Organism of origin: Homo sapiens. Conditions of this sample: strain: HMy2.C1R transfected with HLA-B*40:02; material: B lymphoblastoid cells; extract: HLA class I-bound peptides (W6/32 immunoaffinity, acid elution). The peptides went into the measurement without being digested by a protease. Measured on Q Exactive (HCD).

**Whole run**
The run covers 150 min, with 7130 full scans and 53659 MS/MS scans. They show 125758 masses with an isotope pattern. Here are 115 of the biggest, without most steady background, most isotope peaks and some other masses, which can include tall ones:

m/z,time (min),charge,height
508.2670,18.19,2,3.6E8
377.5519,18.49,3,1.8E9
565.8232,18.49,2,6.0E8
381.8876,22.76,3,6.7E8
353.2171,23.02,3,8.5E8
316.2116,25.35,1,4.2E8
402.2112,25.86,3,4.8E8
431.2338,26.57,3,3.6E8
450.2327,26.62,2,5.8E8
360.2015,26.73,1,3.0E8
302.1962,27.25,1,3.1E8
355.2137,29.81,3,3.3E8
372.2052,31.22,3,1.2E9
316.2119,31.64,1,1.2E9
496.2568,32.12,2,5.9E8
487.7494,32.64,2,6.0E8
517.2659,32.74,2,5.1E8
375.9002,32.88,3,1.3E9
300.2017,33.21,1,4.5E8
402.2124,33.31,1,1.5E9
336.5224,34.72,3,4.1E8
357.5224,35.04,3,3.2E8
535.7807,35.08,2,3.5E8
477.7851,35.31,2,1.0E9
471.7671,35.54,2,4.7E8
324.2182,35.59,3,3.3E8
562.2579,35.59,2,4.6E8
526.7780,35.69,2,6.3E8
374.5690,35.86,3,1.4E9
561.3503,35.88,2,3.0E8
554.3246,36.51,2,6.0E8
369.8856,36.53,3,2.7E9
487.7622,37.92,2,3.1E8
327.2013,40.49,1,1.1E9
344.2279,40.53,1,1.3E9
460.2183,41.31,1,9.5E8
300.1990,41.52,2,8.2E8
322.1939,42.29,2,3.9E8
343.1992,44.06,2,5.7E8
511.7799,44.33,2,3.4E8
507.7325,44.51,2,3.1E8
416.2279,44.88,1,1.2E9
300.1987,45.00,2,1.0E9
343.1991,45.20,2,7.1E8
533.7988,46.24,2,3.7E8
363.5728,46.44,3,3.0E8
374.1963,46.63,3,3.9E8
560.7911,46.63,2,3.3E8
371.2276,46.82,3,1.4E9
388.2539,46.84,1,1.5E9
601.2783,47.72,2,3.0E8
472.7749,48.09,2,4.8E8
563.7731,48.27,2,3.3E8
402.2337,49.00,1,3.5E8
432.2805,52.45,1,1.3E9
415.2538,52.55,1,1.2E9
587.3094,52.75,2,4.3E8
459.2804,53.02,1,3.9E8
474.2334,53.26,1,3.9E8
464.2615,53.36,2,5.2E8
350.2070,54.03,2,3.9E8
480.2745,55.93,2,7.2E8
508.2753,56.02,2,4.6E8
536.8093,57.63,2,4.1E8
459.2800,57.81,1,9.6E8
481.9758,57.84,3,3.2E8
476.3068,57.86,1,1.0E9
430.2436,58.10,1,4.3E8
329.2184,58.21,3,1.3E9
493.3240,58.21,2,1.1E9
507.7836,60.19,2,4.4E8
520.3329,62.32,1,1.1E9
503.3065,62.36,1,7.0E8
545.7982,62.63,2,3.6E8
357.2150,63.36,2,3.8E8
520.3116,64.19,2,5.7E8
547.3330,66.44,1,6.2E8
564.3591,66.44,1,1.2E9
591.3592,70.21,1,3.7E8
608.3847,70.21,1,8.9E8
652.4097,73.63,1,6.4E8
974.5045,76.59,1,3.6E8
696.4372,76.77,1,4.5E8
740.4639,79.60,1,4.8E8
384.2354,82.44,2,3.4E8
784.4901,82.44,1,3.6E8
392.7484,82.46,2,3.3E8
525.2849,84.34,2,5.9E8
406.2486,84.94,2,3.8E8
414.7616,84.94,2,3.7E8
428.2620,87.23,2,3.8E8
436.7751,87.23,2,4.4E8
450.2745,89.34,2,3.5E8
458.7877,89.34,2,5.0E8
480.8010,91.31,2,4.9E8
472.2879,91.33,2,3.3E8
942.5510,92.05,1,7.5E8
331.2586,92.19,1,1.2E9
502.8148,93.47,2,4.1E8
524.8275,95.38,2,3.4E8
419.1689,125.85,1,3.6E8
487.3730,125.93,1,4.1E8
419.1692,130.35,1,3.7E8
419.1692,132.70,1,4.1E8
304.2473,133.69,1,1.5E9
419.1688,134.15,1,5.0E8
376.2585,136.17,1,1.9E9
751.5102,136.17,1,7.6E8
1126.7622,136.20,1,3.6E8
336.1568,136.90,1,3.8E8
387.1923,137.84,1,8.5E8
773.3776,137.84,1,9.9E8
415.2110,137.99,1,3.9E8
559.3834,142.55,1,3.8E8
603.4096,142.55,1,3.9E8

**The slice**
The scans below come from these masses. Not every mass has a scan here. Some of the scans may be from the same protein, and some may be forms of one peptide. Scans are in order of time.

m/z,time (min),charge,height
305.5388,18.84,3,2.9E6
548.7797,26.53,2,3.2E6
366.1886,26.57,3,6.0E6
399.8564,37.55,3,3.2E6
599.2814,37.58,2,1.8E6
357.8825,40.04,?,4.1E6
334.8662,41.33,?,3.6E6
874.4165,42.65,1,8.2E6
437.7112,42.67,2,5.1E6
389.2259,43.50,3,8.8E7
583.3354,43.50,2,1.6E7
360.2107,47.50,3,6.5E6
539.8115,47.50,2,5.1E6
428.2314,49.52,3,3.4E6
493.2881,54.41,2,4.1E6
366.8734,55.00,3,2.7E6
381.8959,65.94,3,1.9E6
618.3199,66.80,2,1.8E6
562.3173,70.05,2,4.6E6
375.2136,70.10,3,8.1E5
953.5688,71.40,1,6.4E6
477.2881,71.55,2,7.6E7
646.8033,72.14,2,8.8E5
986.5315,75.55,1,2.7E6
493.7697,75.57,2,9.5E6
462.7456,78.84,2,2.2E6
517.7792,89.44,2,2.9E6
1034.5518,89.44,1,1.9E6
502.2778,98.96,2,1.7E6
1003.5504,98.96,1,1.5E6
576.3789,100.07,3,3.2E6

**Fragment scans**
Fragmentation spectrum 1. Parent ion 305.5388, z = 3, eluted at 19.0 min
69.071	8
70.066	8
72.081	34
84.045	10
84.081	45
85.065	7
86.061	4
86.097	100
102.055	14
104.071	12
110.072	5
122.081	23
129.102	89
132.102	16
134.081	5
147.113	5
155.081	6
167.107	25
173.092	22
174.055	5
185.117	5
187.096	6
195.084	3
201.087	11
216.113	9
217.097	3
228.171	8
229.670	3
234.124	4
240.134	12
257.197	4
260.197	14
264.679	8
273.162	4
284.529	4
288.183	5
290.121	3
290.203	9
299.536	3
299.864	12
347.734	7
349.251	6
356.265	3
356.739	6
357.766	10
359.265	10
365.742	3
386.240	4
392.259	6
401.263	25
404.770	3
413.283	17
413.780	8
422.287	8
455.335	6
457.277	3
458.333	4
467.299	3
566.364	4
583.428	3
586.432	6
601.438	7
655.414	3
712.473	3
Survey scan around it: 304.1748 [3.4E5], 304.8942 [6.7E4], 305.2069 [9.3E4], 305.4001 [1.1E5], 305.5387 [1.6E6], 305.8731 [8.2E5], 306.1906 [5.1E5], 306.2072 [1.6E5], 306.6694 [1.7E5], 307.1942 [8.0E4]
Best candidate: AEKKVVKI
Assignment confidence: 0.90
Other contenders: AEKKVVIK, probability 0.05
More than one peptide fits the precursor and some of the fragments.
Labelled peaks under the best match: 72.081 (Imm-V), 84.045 (Imm-E-18), 84.081 (Imm-K-17), 86.097 (Imm-L/I), 102.055 (Imm-E), 132.102 (y(1)), 173.092 (a(2)), 201.087 (b(2)), 228.171 (int(KV)), 229.670 (y(4)(2+)), 257.197 (int(KK)), 260.197 (y(2)), 299.536 (precursor-18(3+)), 299.864 (precursor-17(3+)), 349.251 (y(6)-17(2+)), 356.265 (int(KKV)), 357.766 (y(6)(2+)), 359.265 (y(3)), 386.240 (int(EKK)), 392.259 (b(7)(2+)), 413.283 (y(7)-18(2+)), 422.287 (y(7)(2+)), 455.335 (int(KKVV)), 457.277 (b(4)), 458.333 (y(4)), 586.432 (y(5)), 655.414 (b(6))

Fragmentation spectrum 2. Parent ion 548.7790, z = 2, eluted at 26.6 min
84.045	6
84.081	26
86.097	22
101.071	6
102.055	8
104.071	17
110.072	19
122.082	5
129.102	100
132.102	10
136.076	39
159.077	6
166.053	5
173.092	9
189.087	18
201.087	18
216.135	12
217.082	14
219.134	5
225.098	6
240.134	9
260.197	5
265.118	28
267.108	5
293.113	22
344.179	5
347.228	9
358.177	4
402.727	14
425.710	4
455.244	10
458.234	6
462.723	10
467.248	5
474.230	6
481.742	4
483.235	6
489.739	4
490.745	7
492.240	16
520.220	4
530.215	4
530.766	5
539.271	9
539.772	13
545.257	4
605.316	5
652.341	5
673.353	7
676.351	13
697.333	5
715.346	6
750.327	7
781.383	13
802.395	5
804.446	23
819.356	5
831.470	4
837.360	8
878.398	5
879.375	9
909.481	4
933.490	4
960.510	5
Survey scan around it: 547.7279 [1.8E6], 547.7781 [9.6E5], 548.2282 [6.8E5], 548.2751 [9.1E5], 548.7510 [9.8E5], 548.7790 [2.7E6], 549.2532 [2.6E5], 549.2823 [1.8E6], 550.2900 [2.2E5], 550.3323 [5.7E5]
Best candidate: YEKAEESKL
Assignment confidence: 0.99
Other contenders: -
Labelled peaks: 84.045 (Imm-E-18), 84.081 (Imm-K-17), 86.097 (Imm-L/I), 102.055 (Imm-E), 132.102 (y(1)), 136.076 (Imm-Y), 260.197 (y(2)), 265.118 (a(2)), 293.113 (b(2)), 347.228 (y(3)), 402.727 (y(7)(2+)), 467.248 (y(8)(2+)), 474.230 (b(4)-18), 483.235 (b(8)(2+)), 539.772 (precursor-18(2+)), 605.316 (y(5)), 676.351 (y(6)), 750.327 (b(6)), 804.446 (y(7)), 819.356 (b(7)-18), 837.360 (b(7)), 933.490 (y(8))

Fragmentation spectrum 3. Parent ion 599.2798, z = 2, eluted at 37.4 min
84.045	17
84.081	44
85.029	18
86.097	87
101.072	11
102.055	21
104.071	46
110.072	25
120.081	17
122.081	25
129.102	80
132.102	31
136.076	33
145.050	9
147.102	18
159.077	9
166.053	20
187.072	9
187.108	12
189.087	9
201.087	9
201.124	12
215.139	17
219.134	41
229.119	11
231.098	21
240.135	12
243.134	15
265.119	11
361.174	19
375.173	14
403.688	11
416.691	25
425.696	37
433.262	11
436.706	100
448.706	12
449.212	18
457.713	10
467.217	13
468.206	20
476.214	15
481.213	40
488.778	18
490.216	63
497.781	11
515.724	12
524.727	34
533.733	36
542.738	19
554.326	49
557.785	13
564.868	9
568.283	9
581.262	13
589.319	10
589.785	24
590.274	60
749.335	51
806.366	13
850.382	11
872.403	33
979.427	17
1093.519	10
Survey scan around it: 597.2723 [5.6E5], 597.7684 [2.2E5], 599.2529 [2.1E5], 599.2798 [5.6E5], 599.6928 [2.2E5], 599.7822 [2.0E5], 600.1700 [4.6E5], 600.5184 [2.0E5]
Best candidate: YERYHTESL
Assignment confidence: 0.99
Other contenders: -
Labelled peaks: 84.045 (Imm-E-18), 86.097 (Imm-L/I), 102.055 (Imm-E), 110.072 (Imm-H), 132.102 (y(1)), 136.076 (Imm-Y), 201.124 (y(2)-18), 219.134 (y(2)), 231.098 (int(TE)), 265.119 (a(2)), 375.173 (b(5)(2+)), 416.691 (b(6)-18(2+)), 425.696 (b(6)(2+)), 449.212 (b(3)), 481.213 (b(7)-18(2+)), 490.216 (b(7)(2+)), 524.727 (b(8)-18(2+)), 533.733 (b(8)(2+)), 590.274 (precursor-18(2+)), 749.335 (b(5)), 850.382 (b(6)), 979.427 (b(7))

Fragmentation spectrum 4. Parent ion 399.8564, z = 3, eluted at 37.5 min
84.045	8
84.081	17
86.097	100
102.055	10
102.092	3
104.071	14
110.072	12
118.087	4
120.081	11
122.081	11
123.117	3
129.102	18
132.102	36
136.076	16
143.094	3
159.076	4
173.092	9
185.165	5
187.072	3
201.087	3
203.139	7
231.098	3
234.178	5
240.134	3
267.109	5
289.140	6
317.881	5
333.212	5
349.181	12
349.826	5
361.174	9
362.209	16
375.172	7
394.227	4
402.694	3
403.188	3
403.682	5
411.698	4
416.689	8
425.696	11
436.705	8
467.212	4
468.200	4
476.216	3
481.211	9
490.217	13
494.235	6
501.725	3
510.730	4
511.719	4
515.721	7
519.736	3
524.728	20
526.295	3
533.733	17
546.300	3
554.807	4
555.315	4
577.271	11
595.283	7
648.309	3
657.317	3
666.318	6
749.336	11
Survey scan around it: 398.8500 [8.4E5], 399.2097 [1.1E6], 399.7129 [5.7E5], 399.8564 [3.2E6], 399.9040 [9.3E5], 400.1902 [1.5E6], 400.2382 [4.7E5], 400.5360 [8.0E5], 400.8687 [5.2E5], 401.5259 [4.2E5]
Same neutral mass as scan 3, at another charge and at about the same time. Recurring here: scan 3's b(5), b(5)(2+), b(6)(2+), b(7)(2+), b(8)(2+) and y(1).
Best candidate: YERYHTESL
Assignment confidence: 0.95
Other contenders: -
Labelled peaks: 84.045 (Imm-E-18), 86.097 (Imm-L/I), 102.055 (Imm-E), 110.072 (Imm-H), 132.102 (y(1)), 136.076 (Imm-Y), 231.098 (int(TE)), 375.172 (b(5)(2+)), 416.689 (b(6)-18(2+)), 425.696 (b(6)(2+)), 481.211 (b(7)-18(2+)), 490.217 (b(7)(2+)), 524.728 (b(8)-18(2+)), 533.733 (b(8)(2+)), 749.336 (b(5))

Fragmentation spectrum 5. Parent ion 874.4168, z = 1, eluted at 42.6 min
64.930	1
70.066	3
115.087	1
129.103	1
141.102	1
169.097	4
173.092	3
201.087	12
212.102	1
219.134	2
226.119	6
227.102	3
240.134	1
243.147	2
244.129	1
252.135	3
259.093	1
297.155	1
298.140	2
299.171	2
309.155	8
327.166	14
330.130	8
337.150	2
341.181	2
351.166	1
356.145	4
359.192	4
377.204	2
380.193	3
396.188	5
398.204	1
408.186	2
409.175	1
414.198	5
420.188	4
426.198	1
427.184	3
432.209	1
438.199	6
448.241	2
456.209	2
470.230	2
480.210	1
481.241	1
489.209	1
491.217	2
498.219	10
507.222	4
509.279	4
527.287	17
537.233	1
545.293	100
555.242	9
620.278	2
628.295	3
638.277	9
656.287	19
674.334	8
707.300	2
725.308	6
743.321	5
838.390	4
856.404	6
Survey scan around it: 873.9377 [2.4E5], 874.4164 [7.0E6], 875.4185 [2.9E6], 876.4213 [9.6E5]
Best candidate: AEEPAGTSL
Assignment confidence: 0.99
Other contenders: -
Labelled peaks: 70.066 (Imm-P), 141.102 (int(PA-28)), 169.097 (int(PA)), 173.092 (a(2)), 201.087 (b(2)), 219.134 (y(2)), 226.119 (int(PAG)), 227.102 (int(EP)), 259.093 (int(EE)), 298.140 (int(EPA)), 327.166 (int(PAGT)), 330.130 (b(3)), 356.145 (int(EEP)), 359.192 (y(4)-18), 377.204 (y(4)), 409.175 (b(4)-18), 414.198 (int(PAGTS)), 427.184 (b(4)), 448.241 (y(5)), 480.210 (b(5)-18), 498.219 (b(5)), 527.287 (y(6)-18), 537.233 (b(6)-18), 545.293 (y(6)), 555.242 (b(6)), 628.295 (a(7)), 638.277 (b(7)-18), 656.287 (b(7)), 674.334 (y(7)), 725.308 (b(8)-18), 743.321 (b(8)), 856.404 (precursor-18)

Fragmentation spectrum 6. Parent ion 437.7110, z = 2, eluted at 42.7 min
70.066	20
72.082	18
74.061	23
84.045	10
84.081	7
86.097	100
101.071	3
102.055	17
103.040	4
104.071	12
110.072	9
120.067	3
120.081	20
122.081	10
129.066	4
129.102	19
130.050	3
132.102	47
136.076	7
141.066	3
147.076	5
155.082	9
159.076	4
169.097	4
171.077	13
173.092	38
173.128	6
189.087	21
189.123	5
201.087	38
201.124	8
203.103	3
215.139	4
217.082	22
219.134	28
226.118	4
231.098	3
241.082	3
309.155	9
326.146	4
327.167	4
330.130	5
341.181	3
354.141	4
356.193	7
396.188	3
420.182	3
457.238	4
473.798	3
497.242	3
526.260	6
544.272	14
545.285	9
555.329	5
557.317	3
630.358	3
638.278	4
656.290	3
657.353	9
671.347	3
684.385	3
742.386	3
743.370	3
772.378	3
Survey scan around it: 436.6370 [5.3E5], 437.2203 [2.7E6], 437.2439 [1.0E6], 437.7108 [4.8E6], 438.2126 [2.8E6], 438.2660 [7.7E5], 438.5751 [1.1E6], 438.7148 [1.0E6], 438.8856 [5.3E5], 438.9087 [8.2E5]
The same neutral mass as scan 5, in a different charge state and at about the same time. Recurring here: that scan's b(2), b(3), b(7) and y(2).
Best candidate: AEEPAGTSL
Assignment confidence: 0.99
Other contenders: -
Labelled peaks: 70.066 (Imm-P), 74.061 (Imm-T), 84.045 (Imm-E-18), 86.097 (Imm-L/I), 101.071 (int(AG-28)), 102.055 (Imm-E), 129.066 (int(AG)), 132.102 (y(1)), 141.066 (int(GT-18)), 159.076 (int(GT)), 169.097 (int(PA)), 171.077 (int(TS-18)), 173.092 (a(2)), 189.087 (int(TS)), 201.087 (b(2)), 201.124 (y(2)-18), 219.134 (y(2)), 226.118 (int(PAG)), 327.167 (int(PAGT)), 330.130 (b(3)), 638.278 (b(7)-18), 656.290 (b(7))

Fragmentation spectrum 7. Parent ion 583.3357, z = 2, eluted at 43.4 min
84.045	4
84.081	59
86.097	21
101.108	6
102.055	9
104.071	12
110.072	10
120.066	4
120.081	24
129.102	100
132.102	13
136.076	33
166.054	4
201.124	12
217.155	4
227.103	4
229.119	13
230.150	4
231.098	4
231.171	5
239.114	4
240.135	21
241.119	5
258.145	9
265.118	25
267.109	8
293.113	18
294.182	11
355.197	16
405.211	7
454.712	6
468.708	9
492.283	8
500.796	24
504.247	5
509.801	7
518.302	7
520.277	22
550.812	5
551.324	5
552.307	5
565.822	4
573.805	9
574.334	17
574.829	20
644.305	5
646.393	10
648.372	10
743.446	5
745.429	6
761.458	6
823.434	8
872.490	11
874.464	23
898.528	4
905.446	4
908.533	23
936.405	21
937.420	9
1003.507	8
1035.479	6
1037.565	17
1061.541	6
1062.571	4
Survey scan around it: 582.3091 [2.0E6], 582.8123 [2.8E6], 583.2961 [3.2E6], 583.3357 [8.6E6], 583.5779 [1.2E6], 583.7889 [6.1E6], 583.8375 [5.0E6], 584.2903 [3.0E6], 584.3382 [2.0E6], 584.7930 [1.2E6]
Best candidate: KEFLKPEKF
Assignment confidence: 0.99
Other contenders: -
Labelled peaks: 84.045 (Imm-E-18), 84.081 (Imm-K-17), 86.097 (Imm-L/I), 101.108 (a(1)), 102.055 (Imm-E), 120.081 (Imm-F), 230.150 (a(2)), 240.135 (b(2)-18), 241.119 (b(2)-17), 258.145 (b(2)), 294.182 (y(2)), 355.197 (int(KPE)), 405.211 (b(3)), 492.283 (b(8)-17(2+)), 500.796 (b(8)(2+)), 518.302 (b(4)), 520.277 (y(4)), 574.334 (precursor-18(2+)), 574.829 (precursor-17(2+)), 646.393 (b(5)), 648.372 (y(5)), 743.446 (b(6)), 761.458 (y(6)), 872.490 (b(7)), 908.533 (y(7)), 1037.565 (y(8))
Probable second peptide in the scan: YEETRQEVL [z=2] - 132.102 (y(1)), 231.171 (y(2)), 293.113 (b(2)), 874.464 (y(7)), 936.405 (b(7)), 1003.507 (y(8)), 1035.479 (b(8))

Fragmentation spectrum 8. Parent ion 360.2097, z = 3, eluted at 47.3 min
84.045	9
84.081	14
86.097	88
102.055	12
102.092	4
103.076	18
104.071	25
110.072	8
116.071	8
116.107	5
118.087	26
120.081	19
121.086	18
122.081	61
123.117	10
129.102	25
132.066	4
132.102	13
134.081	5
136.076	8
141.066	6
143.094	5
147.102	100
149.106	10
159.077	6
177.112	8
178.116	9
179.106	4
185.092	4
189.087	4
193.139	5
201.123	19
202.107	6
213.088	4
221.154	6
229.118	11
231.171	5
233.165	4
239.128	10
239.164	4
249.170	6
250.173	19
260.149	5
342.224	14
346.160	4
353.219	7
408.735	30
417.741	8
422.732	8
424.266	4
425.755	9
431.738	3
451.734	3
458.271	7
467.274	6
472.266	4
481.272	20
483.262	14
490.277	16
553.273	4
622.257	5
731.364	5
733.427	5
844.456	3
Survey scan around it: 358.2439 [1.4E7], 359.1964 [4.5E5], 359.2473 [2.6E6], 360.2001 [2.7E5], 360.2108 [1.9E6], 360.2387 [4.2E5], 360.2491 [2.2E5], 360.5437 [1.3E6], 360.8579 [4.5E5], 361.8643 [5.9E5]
Best candidate: VETDKKFIV
Assignment confidence: 0.95
Other contenders: -
Labelled peaks: 84.045 (Imm-E-18), 84.081 (Imm-K-17), 86.097 (Imm-L/I), 102.055 (Imm-E), 118.087 (y(1)), 120.081 (Imm-F), 201.123 (a(2)), 229.118 (b(2)), 231.171 (y(2)), 425.755 (y(7)(2+)), 472.266 (b(8)-18(2+)), 481.272 (b(8)(2+)), 490.277 (y(8)(2+))

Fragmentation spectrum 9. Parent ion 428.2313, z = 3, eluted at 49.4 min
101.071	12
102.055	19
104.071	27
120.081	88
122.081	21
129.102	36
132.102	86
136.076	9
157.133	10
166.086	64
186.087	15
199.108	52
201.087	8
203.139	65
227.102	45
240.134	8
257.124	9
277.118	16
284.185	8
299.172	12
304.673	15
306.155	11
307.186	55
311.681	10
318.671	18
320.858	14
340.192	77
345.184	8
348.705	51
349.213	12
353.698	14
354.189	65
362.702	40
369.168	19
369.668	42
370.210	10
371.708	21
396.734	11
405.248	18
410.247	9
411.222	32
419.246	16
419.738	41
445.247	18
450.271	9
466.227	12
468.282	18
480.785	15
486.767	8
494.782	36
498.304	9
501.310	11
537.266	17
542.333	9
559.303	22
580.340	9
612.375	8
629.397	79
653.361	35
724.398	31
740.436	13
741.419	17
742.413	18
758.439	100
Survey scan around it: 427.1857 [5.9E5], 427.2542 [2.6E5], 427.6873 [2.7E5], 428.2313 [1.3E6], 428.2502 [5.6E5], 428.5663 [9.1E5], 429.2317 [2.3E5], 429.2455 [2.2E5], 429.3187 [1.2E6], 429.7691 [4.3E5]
Best candidate: REKKEAFVEF
Assignment confidence: 0.99
Other contenders: -
Labelled peaks: 102.055 (Imm-E), 120.081 (Imm-F), 166.086 (y(1)), 277.118 (y(2)-18), 445.247 (b(7)(2+)), 494.782 (b(8)(2+)), 559.303 (b(9)(2+)), 742.413 (b(6))

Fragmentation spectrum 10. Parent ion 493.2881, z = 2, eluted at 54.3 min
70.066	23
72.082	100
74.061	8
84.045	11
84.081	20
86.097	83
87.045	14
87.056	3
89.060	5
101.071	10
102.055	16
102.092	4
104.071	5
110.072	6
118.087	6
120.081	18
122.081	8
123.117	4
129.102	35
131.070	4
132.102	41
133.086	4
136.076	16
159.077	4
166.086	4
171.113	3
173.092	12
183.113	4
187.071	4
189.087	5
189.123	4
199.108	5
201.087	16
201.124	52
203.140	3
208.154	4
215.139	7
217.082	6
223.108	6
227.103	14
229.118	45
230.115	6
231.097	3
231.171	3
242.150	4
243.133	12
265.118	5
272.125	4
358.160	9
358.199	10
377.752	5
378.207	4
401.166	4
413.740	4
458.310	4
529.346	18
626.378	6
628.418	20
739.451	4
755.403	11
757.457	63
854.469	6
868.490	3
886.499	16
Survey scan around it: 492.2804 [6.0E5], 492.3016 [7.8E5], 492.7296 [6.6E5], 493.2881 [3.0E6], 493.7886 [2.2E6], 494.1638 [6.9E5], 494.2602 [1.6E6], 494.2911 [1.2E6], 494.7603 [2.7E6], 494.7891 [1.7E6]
Best candidate: VEEVARAVL
Assignment confidence: 0.99
Other contenders: -
Labelled peaks: 72.082 (Imm-V), 84.045 (Imm-E-18), 86.097 (Imm-L/I), 102.055 (Imm-E), 132.102 (y(1)), 171.113 (int(VA)), 201.124 (a(2)), 229.118 (b(2)), 231.171 (y(2)), 358.160 (b(3)), 378.207 (b(7)(2+)), 458.310 (y(4)), 529.346 (y(5)), 628.418 (y(6)), 739.451 (y(7)-18), 755.403 (b(7)), 757.457 (y(7)), 854.469 (b(8)), 868.490 (y(8)-18), 886.499 (y(8))

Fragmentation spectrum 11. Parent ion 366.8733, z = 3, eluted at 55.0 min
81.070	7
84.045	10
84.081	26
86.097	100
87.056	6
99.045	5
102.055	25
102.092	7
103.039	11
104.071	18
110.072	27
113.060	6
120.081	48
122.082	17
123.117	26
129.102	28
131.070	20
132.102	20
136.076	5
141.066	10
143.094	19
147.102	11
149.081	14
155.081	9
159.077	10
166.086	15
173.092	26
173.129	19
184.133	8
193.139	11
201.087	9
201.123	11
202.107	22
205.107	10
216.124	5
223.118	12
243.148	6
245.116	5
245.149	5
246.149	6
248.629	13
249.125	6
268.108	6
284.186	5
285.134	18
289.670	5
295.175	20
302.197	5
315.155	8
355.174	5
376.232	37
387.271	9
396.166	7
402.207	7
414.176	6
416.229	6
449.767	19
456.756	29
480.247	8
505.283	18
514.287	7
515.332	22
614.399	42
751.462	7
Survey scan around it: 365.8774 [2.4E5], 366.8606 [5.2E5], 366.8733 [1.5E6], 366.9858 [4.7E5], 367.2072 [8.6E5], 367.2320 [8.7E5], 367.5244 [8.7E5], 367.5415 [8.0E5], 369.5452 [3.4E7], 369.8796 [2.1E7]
Best candidate: AEFHVQRVL
Assignment confidence: 0.99
Other contenders: -
Labelled peaks: 84.045 (Imm-E-18), 86.097 (Imm-L/I), 102.055 (Imm-E), 110.072 (Imm-H), 120.081 (Imm-F), 132.102 (y(1)), 173.092 (a(2)), 201.087 (b(2)), 285.134 (int(FH)), 376.232 (y(6)(2+)), 387.271 (y(3)), 396.166 (int(EFH-18)), 414.176 (int(EFH)), 449.767 (y(7)(2+)), 505.283 (y(8)-18(2+)), 514.287 (y(8)(2+)), 515.332 (y(4)), 614.399 (y(5)), 751.462 (y(6))

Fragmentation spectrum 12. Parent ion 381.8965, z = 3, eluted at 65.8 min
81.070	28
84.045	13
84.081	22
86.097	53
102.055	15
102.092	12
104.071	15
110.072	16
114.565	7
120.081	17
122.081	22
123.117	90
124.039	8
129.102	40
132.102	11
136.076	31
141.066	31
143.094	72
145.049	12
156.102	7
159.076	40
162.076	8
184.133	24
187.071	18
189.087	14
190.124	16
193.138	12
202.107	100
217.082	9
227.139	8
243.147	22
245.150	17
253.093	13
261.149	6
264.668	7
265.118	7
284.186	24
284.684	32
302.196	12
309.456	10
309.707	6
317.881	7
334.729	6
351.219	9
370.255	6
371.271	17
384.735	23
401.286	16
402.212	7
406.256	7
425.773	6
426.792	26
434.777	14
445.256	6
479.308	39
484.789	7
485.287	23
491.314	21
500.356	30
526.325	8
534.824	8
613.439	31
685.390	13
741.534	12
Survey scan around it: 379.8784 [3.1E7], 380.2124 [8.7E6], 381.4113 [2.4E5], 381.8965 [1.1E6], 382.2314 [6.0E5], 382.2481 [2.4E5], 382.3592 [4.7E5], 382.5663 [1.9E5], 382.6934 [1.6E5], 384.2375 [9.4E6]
Best candidate: GESEKLVRLL
Assignment confidence: 0.99
Other contenders: -
Labelled peaks: 84.045 (Imm-E-18), 84.081 (Imm-K-17), 86.097 (Imm-L/I), 102.055 (Imm-E), 132.102 (y(1)), 159.076 (a(2)), 187.071 (b(2)), 371.271 (y(6)(2+)), 401.286 (y(3)), 479.308 (y(8)(2+)), 500.356 (y(4)), 534.824 (y(9)-18(2+)), 613.439 (y(5)), 741.534 (y(6))

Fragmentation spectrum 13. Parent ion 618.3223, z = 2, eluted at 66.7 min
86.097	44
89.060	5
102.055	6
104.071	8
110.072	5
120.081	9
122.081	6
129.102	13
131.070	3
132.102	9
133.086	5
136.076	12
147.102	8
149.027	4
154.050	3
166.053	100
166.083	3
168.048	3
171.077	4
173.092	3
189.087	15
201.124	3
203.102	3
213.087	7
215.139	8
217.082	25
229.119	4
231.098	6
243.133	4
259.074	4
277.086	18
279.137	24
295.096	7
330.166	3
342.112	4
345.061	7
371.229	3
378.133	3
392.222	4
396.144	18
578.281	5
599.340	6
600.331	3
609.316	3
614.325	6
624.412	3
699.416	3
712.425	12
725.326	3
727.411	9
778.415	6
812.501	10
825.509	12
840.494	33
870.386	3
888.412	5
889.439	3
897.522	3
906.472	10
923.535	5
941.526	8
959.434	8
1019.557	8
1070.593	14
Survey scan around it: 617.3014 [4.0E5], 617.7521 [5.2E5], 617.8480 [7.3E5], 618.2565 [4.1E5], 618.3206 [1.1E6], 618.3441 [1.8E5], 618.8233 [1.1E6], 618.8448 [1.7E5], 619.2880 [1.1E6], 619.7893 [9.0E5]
Best candidate: SEIQRLITEM(+15.99)
Assignment confidence: 0.99
Other contenders: -
Labelled peaks: 86.097 (Imm-L/I), 102.055 (Imm-E), 166.053 (y(1)), 189.087 (a(2)), 215.139 (int(IT)), 217.082 (b(2)), 231.098 (y(2)-64), 243.133 (int(EI)), 277.086 (y(2)-18), 295.096 (y(2)), 330.166 (b(3)), 378.133 (y(3)-18), 396.144 (y(3)), 609.316 (precursor-18(2+)), 614.325 (b(5)), 699.416 (a(6)), 727.411 (b(6)), 778.415 (y(6)), 812.501 (a(7)), 840.494 (b(7)), 889.439 (y(7)-17), 906.472 (y(7)), 923.535 (b(8)-18), 1019.557 (y(8)), 1070.593 (b(9))

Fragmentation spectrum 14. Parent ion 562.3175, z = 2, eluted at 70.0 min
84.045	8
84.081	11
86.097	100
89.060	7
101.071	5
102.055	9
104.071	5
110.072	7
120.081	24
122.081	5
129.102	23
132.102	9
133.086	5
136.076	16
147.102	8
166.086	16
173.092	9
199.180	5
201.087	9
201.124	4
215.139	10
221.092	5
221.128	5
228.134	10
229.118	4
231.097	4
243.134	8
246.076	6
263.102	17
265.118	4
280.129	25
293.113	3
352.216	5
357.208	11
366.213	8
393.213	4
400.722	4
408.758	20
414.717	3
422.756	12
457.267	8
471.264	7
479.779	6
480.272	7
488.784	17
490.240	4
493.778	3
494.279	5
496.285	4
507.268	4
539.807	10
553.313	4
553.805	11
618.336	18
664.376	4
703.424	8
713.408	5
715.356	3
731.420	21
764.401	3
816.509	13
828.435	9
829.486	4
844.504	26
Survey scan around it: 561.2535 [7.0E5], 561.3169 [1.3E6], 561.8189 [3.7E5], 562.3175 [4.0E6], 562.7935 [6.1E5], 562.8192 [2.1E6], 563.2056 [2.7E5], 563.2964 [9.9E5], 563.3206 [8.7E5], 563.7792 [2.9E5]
Best candidate: REFGKIINF
Assignment confidence: 0.99
Other contenders: -
Labelled peaks: 84.045 (Imm-E-18), 84.081 (Imm-K-17), 86.097 (Imm-L/I), 102.055 (Imm-E), 120.081 (Imm-F), 166.086 (y(1)), 228.134 (int(IN)), 263.102 (y(2)-17), 280.129 (y(2)), 357.208 (b(6)-18(2+)), 366.213 (b(6)(2+)), 393.213 (y(3)), 422.756 (b(7)(2+)), 471.264 (b(8)-17(2+)), 479.779 (b(8)(2+)), 490.240 (b(4)), 553.313 (precursor-18(2+)), 553.805 (precursor-17(2+)), 618.336 (b(5)), 703.424 (a(6)), 713.408 (b(6)-18), 731.420 (b(6)), 816.509 (a(7)), 844.504 (b(7))

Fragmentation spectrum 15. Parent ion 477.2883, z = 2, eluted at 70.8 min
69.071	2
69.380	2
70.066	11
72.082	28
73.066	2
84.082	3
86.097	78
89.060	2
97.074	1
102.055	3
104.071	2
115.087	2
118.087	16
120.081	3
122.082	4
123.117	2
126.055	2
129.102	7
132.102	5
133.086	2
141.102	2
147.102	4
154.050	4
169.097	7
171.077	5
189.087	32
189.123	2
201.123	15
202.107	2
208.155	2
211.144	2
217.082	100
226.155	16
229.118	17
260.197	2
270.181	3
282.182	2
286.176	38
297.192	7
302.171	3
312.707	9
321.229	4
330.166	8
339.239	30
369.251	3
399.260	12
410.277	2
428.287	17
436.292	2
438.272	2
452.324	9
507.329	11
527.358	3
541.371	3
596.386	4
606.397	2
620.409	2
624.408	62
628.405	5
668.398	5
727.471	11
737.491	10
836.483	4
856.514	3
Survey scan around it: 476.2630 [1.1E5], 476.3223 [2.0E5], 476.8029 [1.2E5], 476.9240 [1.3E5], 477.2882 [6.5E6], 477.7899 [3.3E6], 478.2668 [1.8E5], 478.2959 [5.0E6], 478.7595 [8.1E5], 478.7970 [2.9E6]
Best candidate: SEIPKLPAV
Assignment confidence: 0.99
Other contenders: -
Labelled peaks: 70.066 (Imm-P), 72.082 (Imm-V), 84.082 (Imm-K-17), 86.097 (Imm-L/I), 102.055 (Imm-E), 118.087 (y(1)), 141.102 (int(PA-28)), 169.097 (int(PA)), 189.087 (a(2)), 189.123 (y(2)), 211.144 (int(IP)), 217.082 (b(2)), 226.155 (int(PK)), 282.182 (int(LPA)), 286.176 (y(3)), 302.171 (a(3)), 312.707 (y(6)(2+)), 330.166 (b(3)), 339.239 (int(IPK)), 369.251 (y(7)(2+)), 399.260 (y(4)), 410.277 (int(KLPA)), 436.292 (int(PKLP)), 452.324 (int(IPKL)), 507.329 (int(PKLPA)), 527.358 (y(5)), 624.408 (y(6)), 668.398 (b(6)), 737.491 (y(7)), 836.483 (b(8))

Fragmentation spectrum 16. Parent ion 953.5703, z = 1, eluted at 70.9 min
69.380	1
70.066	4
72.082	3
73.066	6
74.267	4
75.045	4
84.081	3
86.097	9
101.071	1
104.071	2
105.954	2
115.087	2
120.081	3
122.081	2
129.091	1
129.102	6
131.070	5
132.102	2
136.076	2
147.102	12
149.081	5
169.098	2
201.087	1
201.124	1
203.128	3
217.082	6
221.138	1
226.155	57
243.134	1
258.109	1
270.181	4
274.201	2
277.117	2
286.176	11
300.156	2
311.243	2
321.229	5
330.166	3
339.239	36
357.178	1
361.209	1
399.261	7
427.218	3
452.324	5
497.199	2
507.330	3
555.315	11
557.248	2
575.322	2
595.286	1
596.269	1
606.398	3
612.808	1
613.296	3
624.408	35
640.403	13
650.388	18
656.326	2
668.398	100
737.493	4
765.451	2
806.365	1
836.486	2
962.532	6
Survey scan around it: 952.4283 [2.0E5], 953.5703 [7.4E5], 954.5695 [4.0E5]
The same neutral mass as scan 15, in a different charge state and at about the same time. The peaks in common include that scan's b(2), b(3), b(6), b(8), y(3), y(4), y(6) and y(7).
Best candidate: SEIPKLPAV
Assignment confidence: 0.99
Other contenders: -
Labelled peaks: 70.066 (Imm-P), 72.082 (Imm-V), 84.081 (Imm-K-17), 86.097 (Imm-L/I), 169.098 (int(PA)), 217.082 (b(2)), 226.155 (int(PK)), 243.134 (int(EI)), 286.176 (y(3)), 330.166 (b(3)), 339.239 (int(IPK)), 399.261 (y(4)), 427.218 (b(4)), 452.324 (int(IPKL)), 507.330 (int(PKLPA)), 555.315 (b(5)), 624.408 (y(6)), 640.403 (a(6)), 650.388 (b(6)-18), 668.398 (b(6)), 737.493 (y(7)), 765.451 (b(7)), 836.486 (b(8))

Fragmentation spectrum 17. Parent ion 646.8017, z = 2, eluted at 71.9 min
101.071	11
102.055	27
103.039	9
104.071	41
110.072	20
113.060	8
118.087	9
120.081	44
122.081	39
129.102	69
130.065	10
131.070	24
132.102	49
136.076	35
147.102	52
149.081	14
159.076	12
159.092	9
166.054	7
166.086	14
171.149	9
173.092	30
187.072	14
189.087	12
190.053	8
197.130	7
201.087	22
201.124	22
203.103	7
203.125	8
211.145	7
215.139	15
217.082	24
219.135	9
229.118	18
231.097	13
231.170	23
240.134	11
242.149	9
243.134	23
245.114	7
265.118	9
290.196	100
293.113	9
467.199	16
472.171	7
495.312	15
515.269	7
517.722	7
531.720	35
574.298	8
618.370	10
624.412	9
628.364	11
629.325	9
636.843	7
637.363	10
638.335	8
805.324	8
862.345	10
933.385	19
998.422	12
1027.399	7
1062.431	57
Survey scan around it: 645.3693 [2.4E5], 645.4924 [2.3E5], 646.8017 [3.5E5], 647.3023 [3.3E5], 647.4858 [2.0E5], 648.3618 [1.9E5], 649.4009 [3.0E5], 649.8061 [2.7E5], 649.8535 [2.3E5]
Best candidate: AEM(+15.99)DRWQEVL
Assignment confidence: 0.98
Other contenders: -
Labelled peaks: 101.071 (Imm-Q), 102.055 (Imm-E), 132.102 (y(1)), 159.092 (Imm-W), 173.092 (a(2)), 201.087 (b(2)), 231.170 (y(2)), 467.199 (b(7)(2+)), 531.720 (b(8)(2+)), 805.324 (b(6)), 933.385 (b(7)), 1062.431 (b(8))

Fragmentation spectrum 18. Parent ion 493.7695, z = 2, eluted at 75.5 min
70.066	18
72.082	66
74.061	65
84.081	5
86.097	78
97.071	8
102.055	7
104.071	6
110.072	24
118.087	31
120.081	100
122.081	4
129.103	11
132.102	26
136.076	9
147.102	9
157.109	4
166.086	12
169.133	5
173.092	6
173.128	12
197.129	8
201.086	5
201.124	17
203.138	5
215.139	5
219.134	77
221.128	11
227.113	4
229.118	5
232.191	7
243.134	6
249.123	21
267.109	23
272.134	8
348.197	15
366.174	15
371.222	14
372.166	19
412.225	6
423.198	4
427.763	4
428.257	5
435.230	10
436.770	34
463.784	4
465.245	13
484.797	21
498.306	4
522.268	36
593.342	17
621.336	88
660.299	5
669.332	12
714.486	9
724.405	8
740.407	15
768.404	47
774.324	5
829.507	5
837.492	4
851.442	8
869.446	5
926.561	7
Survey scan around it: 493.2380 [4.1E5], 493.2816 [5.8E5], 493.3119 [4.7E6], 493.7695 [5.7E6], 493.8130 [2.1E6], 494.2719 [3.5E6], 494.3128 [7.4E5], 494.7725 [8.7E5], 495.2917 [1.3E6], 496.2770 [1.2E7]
Best candidate: HEVVGVFTV
Assignment confidence: 0.99
Other contenders: -
Labelled peaks: 72.082 (Imm-V), 74.061 (Imm-T), 102.055 (Imm-E), 110.072 (Imm-H), 118.087 (y(1)), 120.081 (Imm-F), 201.124 (y(2)-18), 219.134 (y(2)), 221.128 (int(FT-28)), 229.118 (int(EV)), 249.123 (int(FT)), 267.109 (b(2)), 366.174 (b(3)), 435.230 (b(8)(2+)), 465.245 (b(4)), 522.268 (b(5)), 593.342 (a(6)), 621.336 (b(6)), 740.407 (a(7)), 768.404 (b(7)), 851.442 (b(8)-18), 869.446 (b(8))

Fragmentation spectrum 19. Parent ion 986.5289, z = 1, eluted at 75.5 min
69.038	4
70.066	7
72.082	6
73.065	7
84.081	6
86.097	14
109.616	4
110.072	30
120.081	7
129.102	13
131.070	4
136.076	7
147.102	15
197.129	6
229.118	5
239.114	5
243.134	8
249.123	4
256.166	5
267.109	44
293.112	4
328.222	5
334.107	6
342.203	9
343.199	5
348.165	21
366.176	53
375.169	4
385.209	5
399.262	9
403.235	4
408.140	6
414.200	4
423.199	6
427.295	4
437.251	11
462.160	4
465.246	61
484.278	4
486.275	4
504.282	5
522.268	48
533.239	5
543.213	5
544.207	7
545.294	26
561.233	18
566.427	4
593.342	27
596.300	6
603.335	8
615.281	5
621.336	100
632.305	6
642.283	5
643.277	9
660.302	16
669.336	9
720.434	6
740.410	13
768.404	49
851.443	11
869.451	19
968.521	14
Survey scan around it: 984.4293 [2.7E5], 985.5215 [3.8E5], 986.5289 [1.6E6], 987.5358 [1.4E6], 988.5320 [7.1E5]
Same neutral mass as scan 18, in a different charge state and at about the same time. Recurring here: that scan's b(2), b(3), b(4), b(5), b(6), b(7) and b(8).
Best candidate: HEVVGVFTV
Assignment confidence: 0.99
Other contenders: -
Labelled peaks: 72.082 (Imm-V), 110.072 (Imm-H), 120.081 (Imm-F), 229.118 (int(EV)), 239.114 (a(2)), 249.123 (int(FT)), 256.166 (int(VVG)), 267.109 (b(2)), 366.176 (b(3)), 385.209 (int(EVVG)), 403.235 (int(VGVF)), 437.251 (a(4)), 465.246 (b(4)), 504.282 (y(5)-18), 522.268 (b(5)), 593.342 (a(6)), 621.336 (b(6)), 720.434 (y(7)), 740.410 (a(7)), 768.404 (b(7)), 851.443 (b(8)-18), 869.451 (b(8)), 968.521 (precursor-18)

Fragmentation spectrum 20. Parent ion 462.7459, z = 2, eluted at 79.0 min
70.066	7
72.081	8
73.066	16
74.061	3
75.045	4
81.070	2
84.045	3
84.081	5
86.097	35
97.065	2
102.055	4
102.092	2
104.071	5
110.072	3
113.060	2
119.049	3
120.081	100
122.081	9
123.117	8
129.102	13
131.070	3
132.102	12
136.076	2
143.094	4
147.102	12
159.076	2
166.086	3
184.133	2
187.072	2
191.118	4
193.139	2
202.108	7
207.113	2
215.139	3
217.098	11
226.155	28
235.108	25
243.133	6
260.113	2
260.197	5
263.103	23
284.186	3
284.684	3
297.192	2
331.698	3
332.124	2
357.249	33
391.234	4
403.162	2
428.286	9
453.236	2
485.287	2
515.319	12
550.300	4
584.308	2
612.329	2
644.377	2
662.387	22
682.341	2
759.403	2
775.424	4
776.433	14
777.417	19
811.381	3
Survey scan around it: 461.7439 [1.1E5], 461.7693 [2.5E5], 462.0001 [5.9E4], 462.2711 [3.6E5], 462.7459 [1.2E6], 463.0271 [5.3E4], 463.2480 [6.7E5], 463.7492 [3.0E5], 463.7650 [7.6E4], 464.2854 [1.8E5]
Best candidate: FDFSAPKI
Assignment confidence: 0.99
Other contenders: -
Labelled peaks: 70.066 (Imm-P), 84.081 (Imm-K-17), 86.097 (Imm-L/I), 120.081 (Imm-F), 132.102 (y(1)), 159.076 (int(SA)), 226.155 (int(PK)), 235.108 (a(2)), 260.197 (y(2)), 263.103 (b(2)), 297.192 (int(APK)), 331.698 (y(6)(2+)), 357.249 (y(3)), 428.286 (y(4)), 515.319 (y(5)), 644.377 (y(6)-18), 662.387 (y(6)), 759.403 (y(7)-18), 777.417 (y(7))

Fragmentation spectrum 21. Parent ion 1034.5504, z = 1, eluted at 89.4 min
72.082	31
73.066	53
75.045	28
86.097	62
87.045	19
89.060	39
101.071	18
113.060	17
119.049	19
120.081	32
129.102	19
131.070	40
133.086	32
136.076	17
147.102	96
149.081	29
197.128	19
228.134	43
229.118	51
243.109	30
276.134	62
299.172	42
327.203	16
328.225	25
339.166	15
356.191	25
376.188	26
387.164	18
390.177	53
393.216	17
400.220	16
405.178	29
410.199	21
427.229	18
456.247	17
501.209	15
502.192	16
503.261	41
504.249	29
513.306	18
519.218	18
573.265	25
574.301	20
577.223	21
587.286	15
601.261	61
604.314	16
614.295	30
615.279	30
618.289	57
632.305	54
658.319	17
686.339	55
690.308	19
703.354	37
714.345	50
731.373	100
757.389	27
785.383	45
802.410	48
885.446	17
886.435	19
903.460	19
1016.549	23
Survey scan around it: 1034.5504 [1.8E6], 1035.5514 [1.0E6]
Best candidate: VEFQNLATL
Assignment confidence: 0.99
Other contenders: -
Labelled peaks: 72.082 (Imm-V), 86.097 (Imm-L/I), 101.071 (Imm-Q), 120.081 (Imm-F), 229.118 (b(2)), 299.172 (int(NLA)), 356.191 (int(QNL)), 376.188 (b(3)), 387.164 (int(EFQ-18)), 390.177 (int(FQN)), 400.220 (int(NLAT)), 405.178 (int(EFQ)), 427.229 (int(QNLA)), 503.261 (int(FQNL)), 504.249 (b(4)), 513.306 (y(5)-18), 519.218 (int(EFQN)), 601.261 (b(5)-17), 618.289 (b(5)), 714.345 (b(6)-17), 731.373 (b(6)), 785.383 (b(7)-17), 802.410 (b(7)), 885.446 (b(8)-18), 886.435 (b(8)-17), 903.460 (b(8)), 1016.549 (precursor-18)

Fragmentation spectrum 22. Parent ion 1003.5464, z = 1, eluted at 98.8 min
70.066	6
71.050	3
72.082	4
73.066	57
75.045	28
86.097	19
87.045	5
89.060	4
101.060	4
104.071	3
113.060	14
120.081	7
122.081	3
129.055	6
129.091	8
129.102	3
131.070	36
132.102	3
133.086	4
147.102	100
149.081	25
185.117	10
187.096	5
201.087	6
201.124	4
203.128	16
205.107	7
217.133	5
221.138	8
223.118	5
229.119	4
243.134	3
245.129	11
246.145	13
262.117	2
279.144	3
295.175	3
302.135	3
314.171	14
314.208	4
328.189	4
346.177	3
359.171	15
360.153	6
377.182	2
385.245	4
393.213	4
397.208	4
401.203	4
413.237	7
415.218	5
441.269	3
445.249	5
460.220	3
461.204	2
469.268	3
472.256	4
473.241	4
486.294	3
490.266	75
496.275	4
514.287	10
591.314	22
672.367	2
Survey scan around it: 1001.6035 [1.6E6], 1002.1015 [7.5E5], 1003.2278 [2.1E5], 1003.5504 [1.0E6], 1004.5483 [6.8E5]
Best candidate: AEIVTPFNI
Assignment confidence: 0.99
Other contenders: -
Labelled peaks: 70.066 (Imm-P), 72.082 (Imm-V), 86.097 (Imm-L/I), 120.081 (Imm-F), 132.102 (y(1)), 201.087 (b(2)), 246.145 (y(2)), 314.171 (b(3)), 314.208 (int(IVT)), 346.177 (int(TPF)), 359.171 (int(PFN)), 385.245 (a(4)), 393.213 (y(3)), 413.237 (b(4)), 460.220 (int(TPFN)), 472.256 (y(4)-18), 473.241 (y(4)-17), 486.294 (a(5)), 490.266 (y(4)), 496.275 (b(5)-18), 514.287 (b(5)), 591.314 (y(5)), 672.367 (y(6)-18)

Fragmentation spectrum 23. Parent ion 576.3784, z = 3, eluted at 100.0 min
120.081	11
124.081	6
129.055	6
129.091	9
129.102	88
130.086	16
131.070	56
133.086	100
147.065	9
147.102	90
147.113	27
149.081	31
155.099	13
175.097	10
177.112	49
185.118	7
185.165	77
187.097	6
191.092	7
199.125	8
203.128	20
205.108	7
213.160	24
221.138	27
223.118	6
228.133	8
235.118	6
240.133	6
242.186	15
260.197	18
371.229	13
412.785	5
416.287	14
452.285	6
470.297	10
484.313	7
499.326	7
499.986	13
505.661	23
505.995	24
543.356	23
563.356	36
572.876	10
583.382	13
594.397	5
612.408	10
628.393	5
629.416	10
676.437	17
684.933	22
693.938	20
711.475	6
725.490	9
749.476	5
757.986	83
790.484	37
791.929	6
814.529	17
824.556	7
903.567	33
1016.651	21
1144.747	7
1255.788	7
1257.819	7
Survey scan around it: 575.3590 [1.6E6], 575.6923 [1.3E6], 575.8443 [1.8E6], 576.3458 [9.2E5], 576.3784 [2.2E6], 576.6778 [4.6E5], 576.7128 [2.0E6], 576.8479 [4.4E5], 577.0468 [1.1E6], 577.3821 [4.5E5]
Best candidate: unknown

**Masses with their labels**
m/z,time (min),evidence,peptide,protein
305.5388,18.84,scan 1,AEKKVVKI,SARNP
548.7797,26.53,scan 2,YEKAEESKL,OGFOD1
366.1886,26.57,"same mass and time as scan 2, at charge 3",YEKAEESKL,OGFOD1
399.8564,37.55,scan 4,YERYHTESL,HEXIM1
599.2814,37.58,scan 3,YERYHTESL,HEXIM1
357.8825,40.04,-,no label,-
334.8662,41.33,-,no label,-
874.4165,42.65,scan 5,AEEPAGTSL,PEX26
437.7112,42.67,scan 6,AEEPAGTSL,PEX26
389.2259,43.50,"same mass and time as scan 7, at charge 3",KEFLKPEKF,OGFOD1
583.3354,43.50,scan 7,KEFLKPEKF,OGFOD1
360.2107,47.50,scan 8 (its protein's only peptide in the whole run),VETDKKFIV,RALGAPA2 (rests on one peptide)
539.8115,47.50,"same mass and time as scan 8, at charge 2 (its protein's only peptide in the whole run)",VETDKKFIV,RALGAPA2 (rests on one peptide)
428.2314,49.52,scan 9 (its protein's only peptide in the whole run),REKKEAFVEF,RIMBP2 (rests on one peptide)
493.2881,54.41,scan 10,VEEVARAVL,HAUS6
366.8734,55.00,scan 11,AEFHVQRVL,PEX26
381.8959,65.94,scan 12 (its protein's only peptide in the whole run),GESEKLVRLL,KATNAL1 (or a close relative) (rests on one peptide)
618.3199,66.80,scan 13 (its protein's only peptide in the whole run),SEIQRLITEM(+15.99),CCDC14 (rests on one peptide)
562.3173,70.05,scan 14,REFGKIINF,VPS13A
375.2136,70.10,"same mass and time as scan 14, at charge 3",REFGKIINF,VPS13A
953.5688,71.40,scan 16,SEIPKLPAV,NAPSA
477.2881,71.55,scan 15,SEIPKLPAV,NAPSA
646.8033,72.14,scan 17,AEM(+15.99)DRWQEVL,PEX26
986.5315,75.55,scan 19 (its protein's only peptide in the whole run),HEVVGVFTV,ALDH1L1 (rests on one peptide)
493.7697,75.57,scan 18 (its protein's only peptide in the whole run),HEVVGVFTV,ALDH1L1 (rests on one peptide)
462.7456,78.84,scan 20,FDFSAPKI,VPS13A
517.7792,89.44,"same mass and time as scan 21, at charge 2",VEFQNLATL,POLR2A
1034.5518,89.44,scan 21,VEFQNLATL,POLR2A
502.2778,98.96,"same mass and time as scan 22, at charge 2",AEIVTPFNI,POLR2A
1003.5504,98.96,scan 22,AEIVTPFNI,POLR2A
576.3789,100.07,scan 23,no label,-

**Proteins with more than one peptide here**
- Scans 2 and 7: 2 peptides of Prolyl 3-hydroxylase OGFOD1 (OGFOD1, Q8N543). These scans cover residues 296-304 and 329-337 of its 542 residues.
- Scans 5, 6, 11 and 17: 3 peptides of Peroxisome assembly protein 26 (PEX26, Q7Z412). These scans cover residues 71-79, 94-103 and 160-168 of its 305 residues.
- Scans 14 and 20: 2 peptides of Intermembrane lipid transfer protein VPS13A (VPS13A, Q96RL7). These scans cover residues 270-277 and 3143-3151 of its 3174 residues.
- Scans 21 and 22: 2 peptides of DNA-directed RNA polymerase II subunit RPB1 (POLR2A, P24928). These scans cover residues 391-399 and 901-909 of its 1970 residues.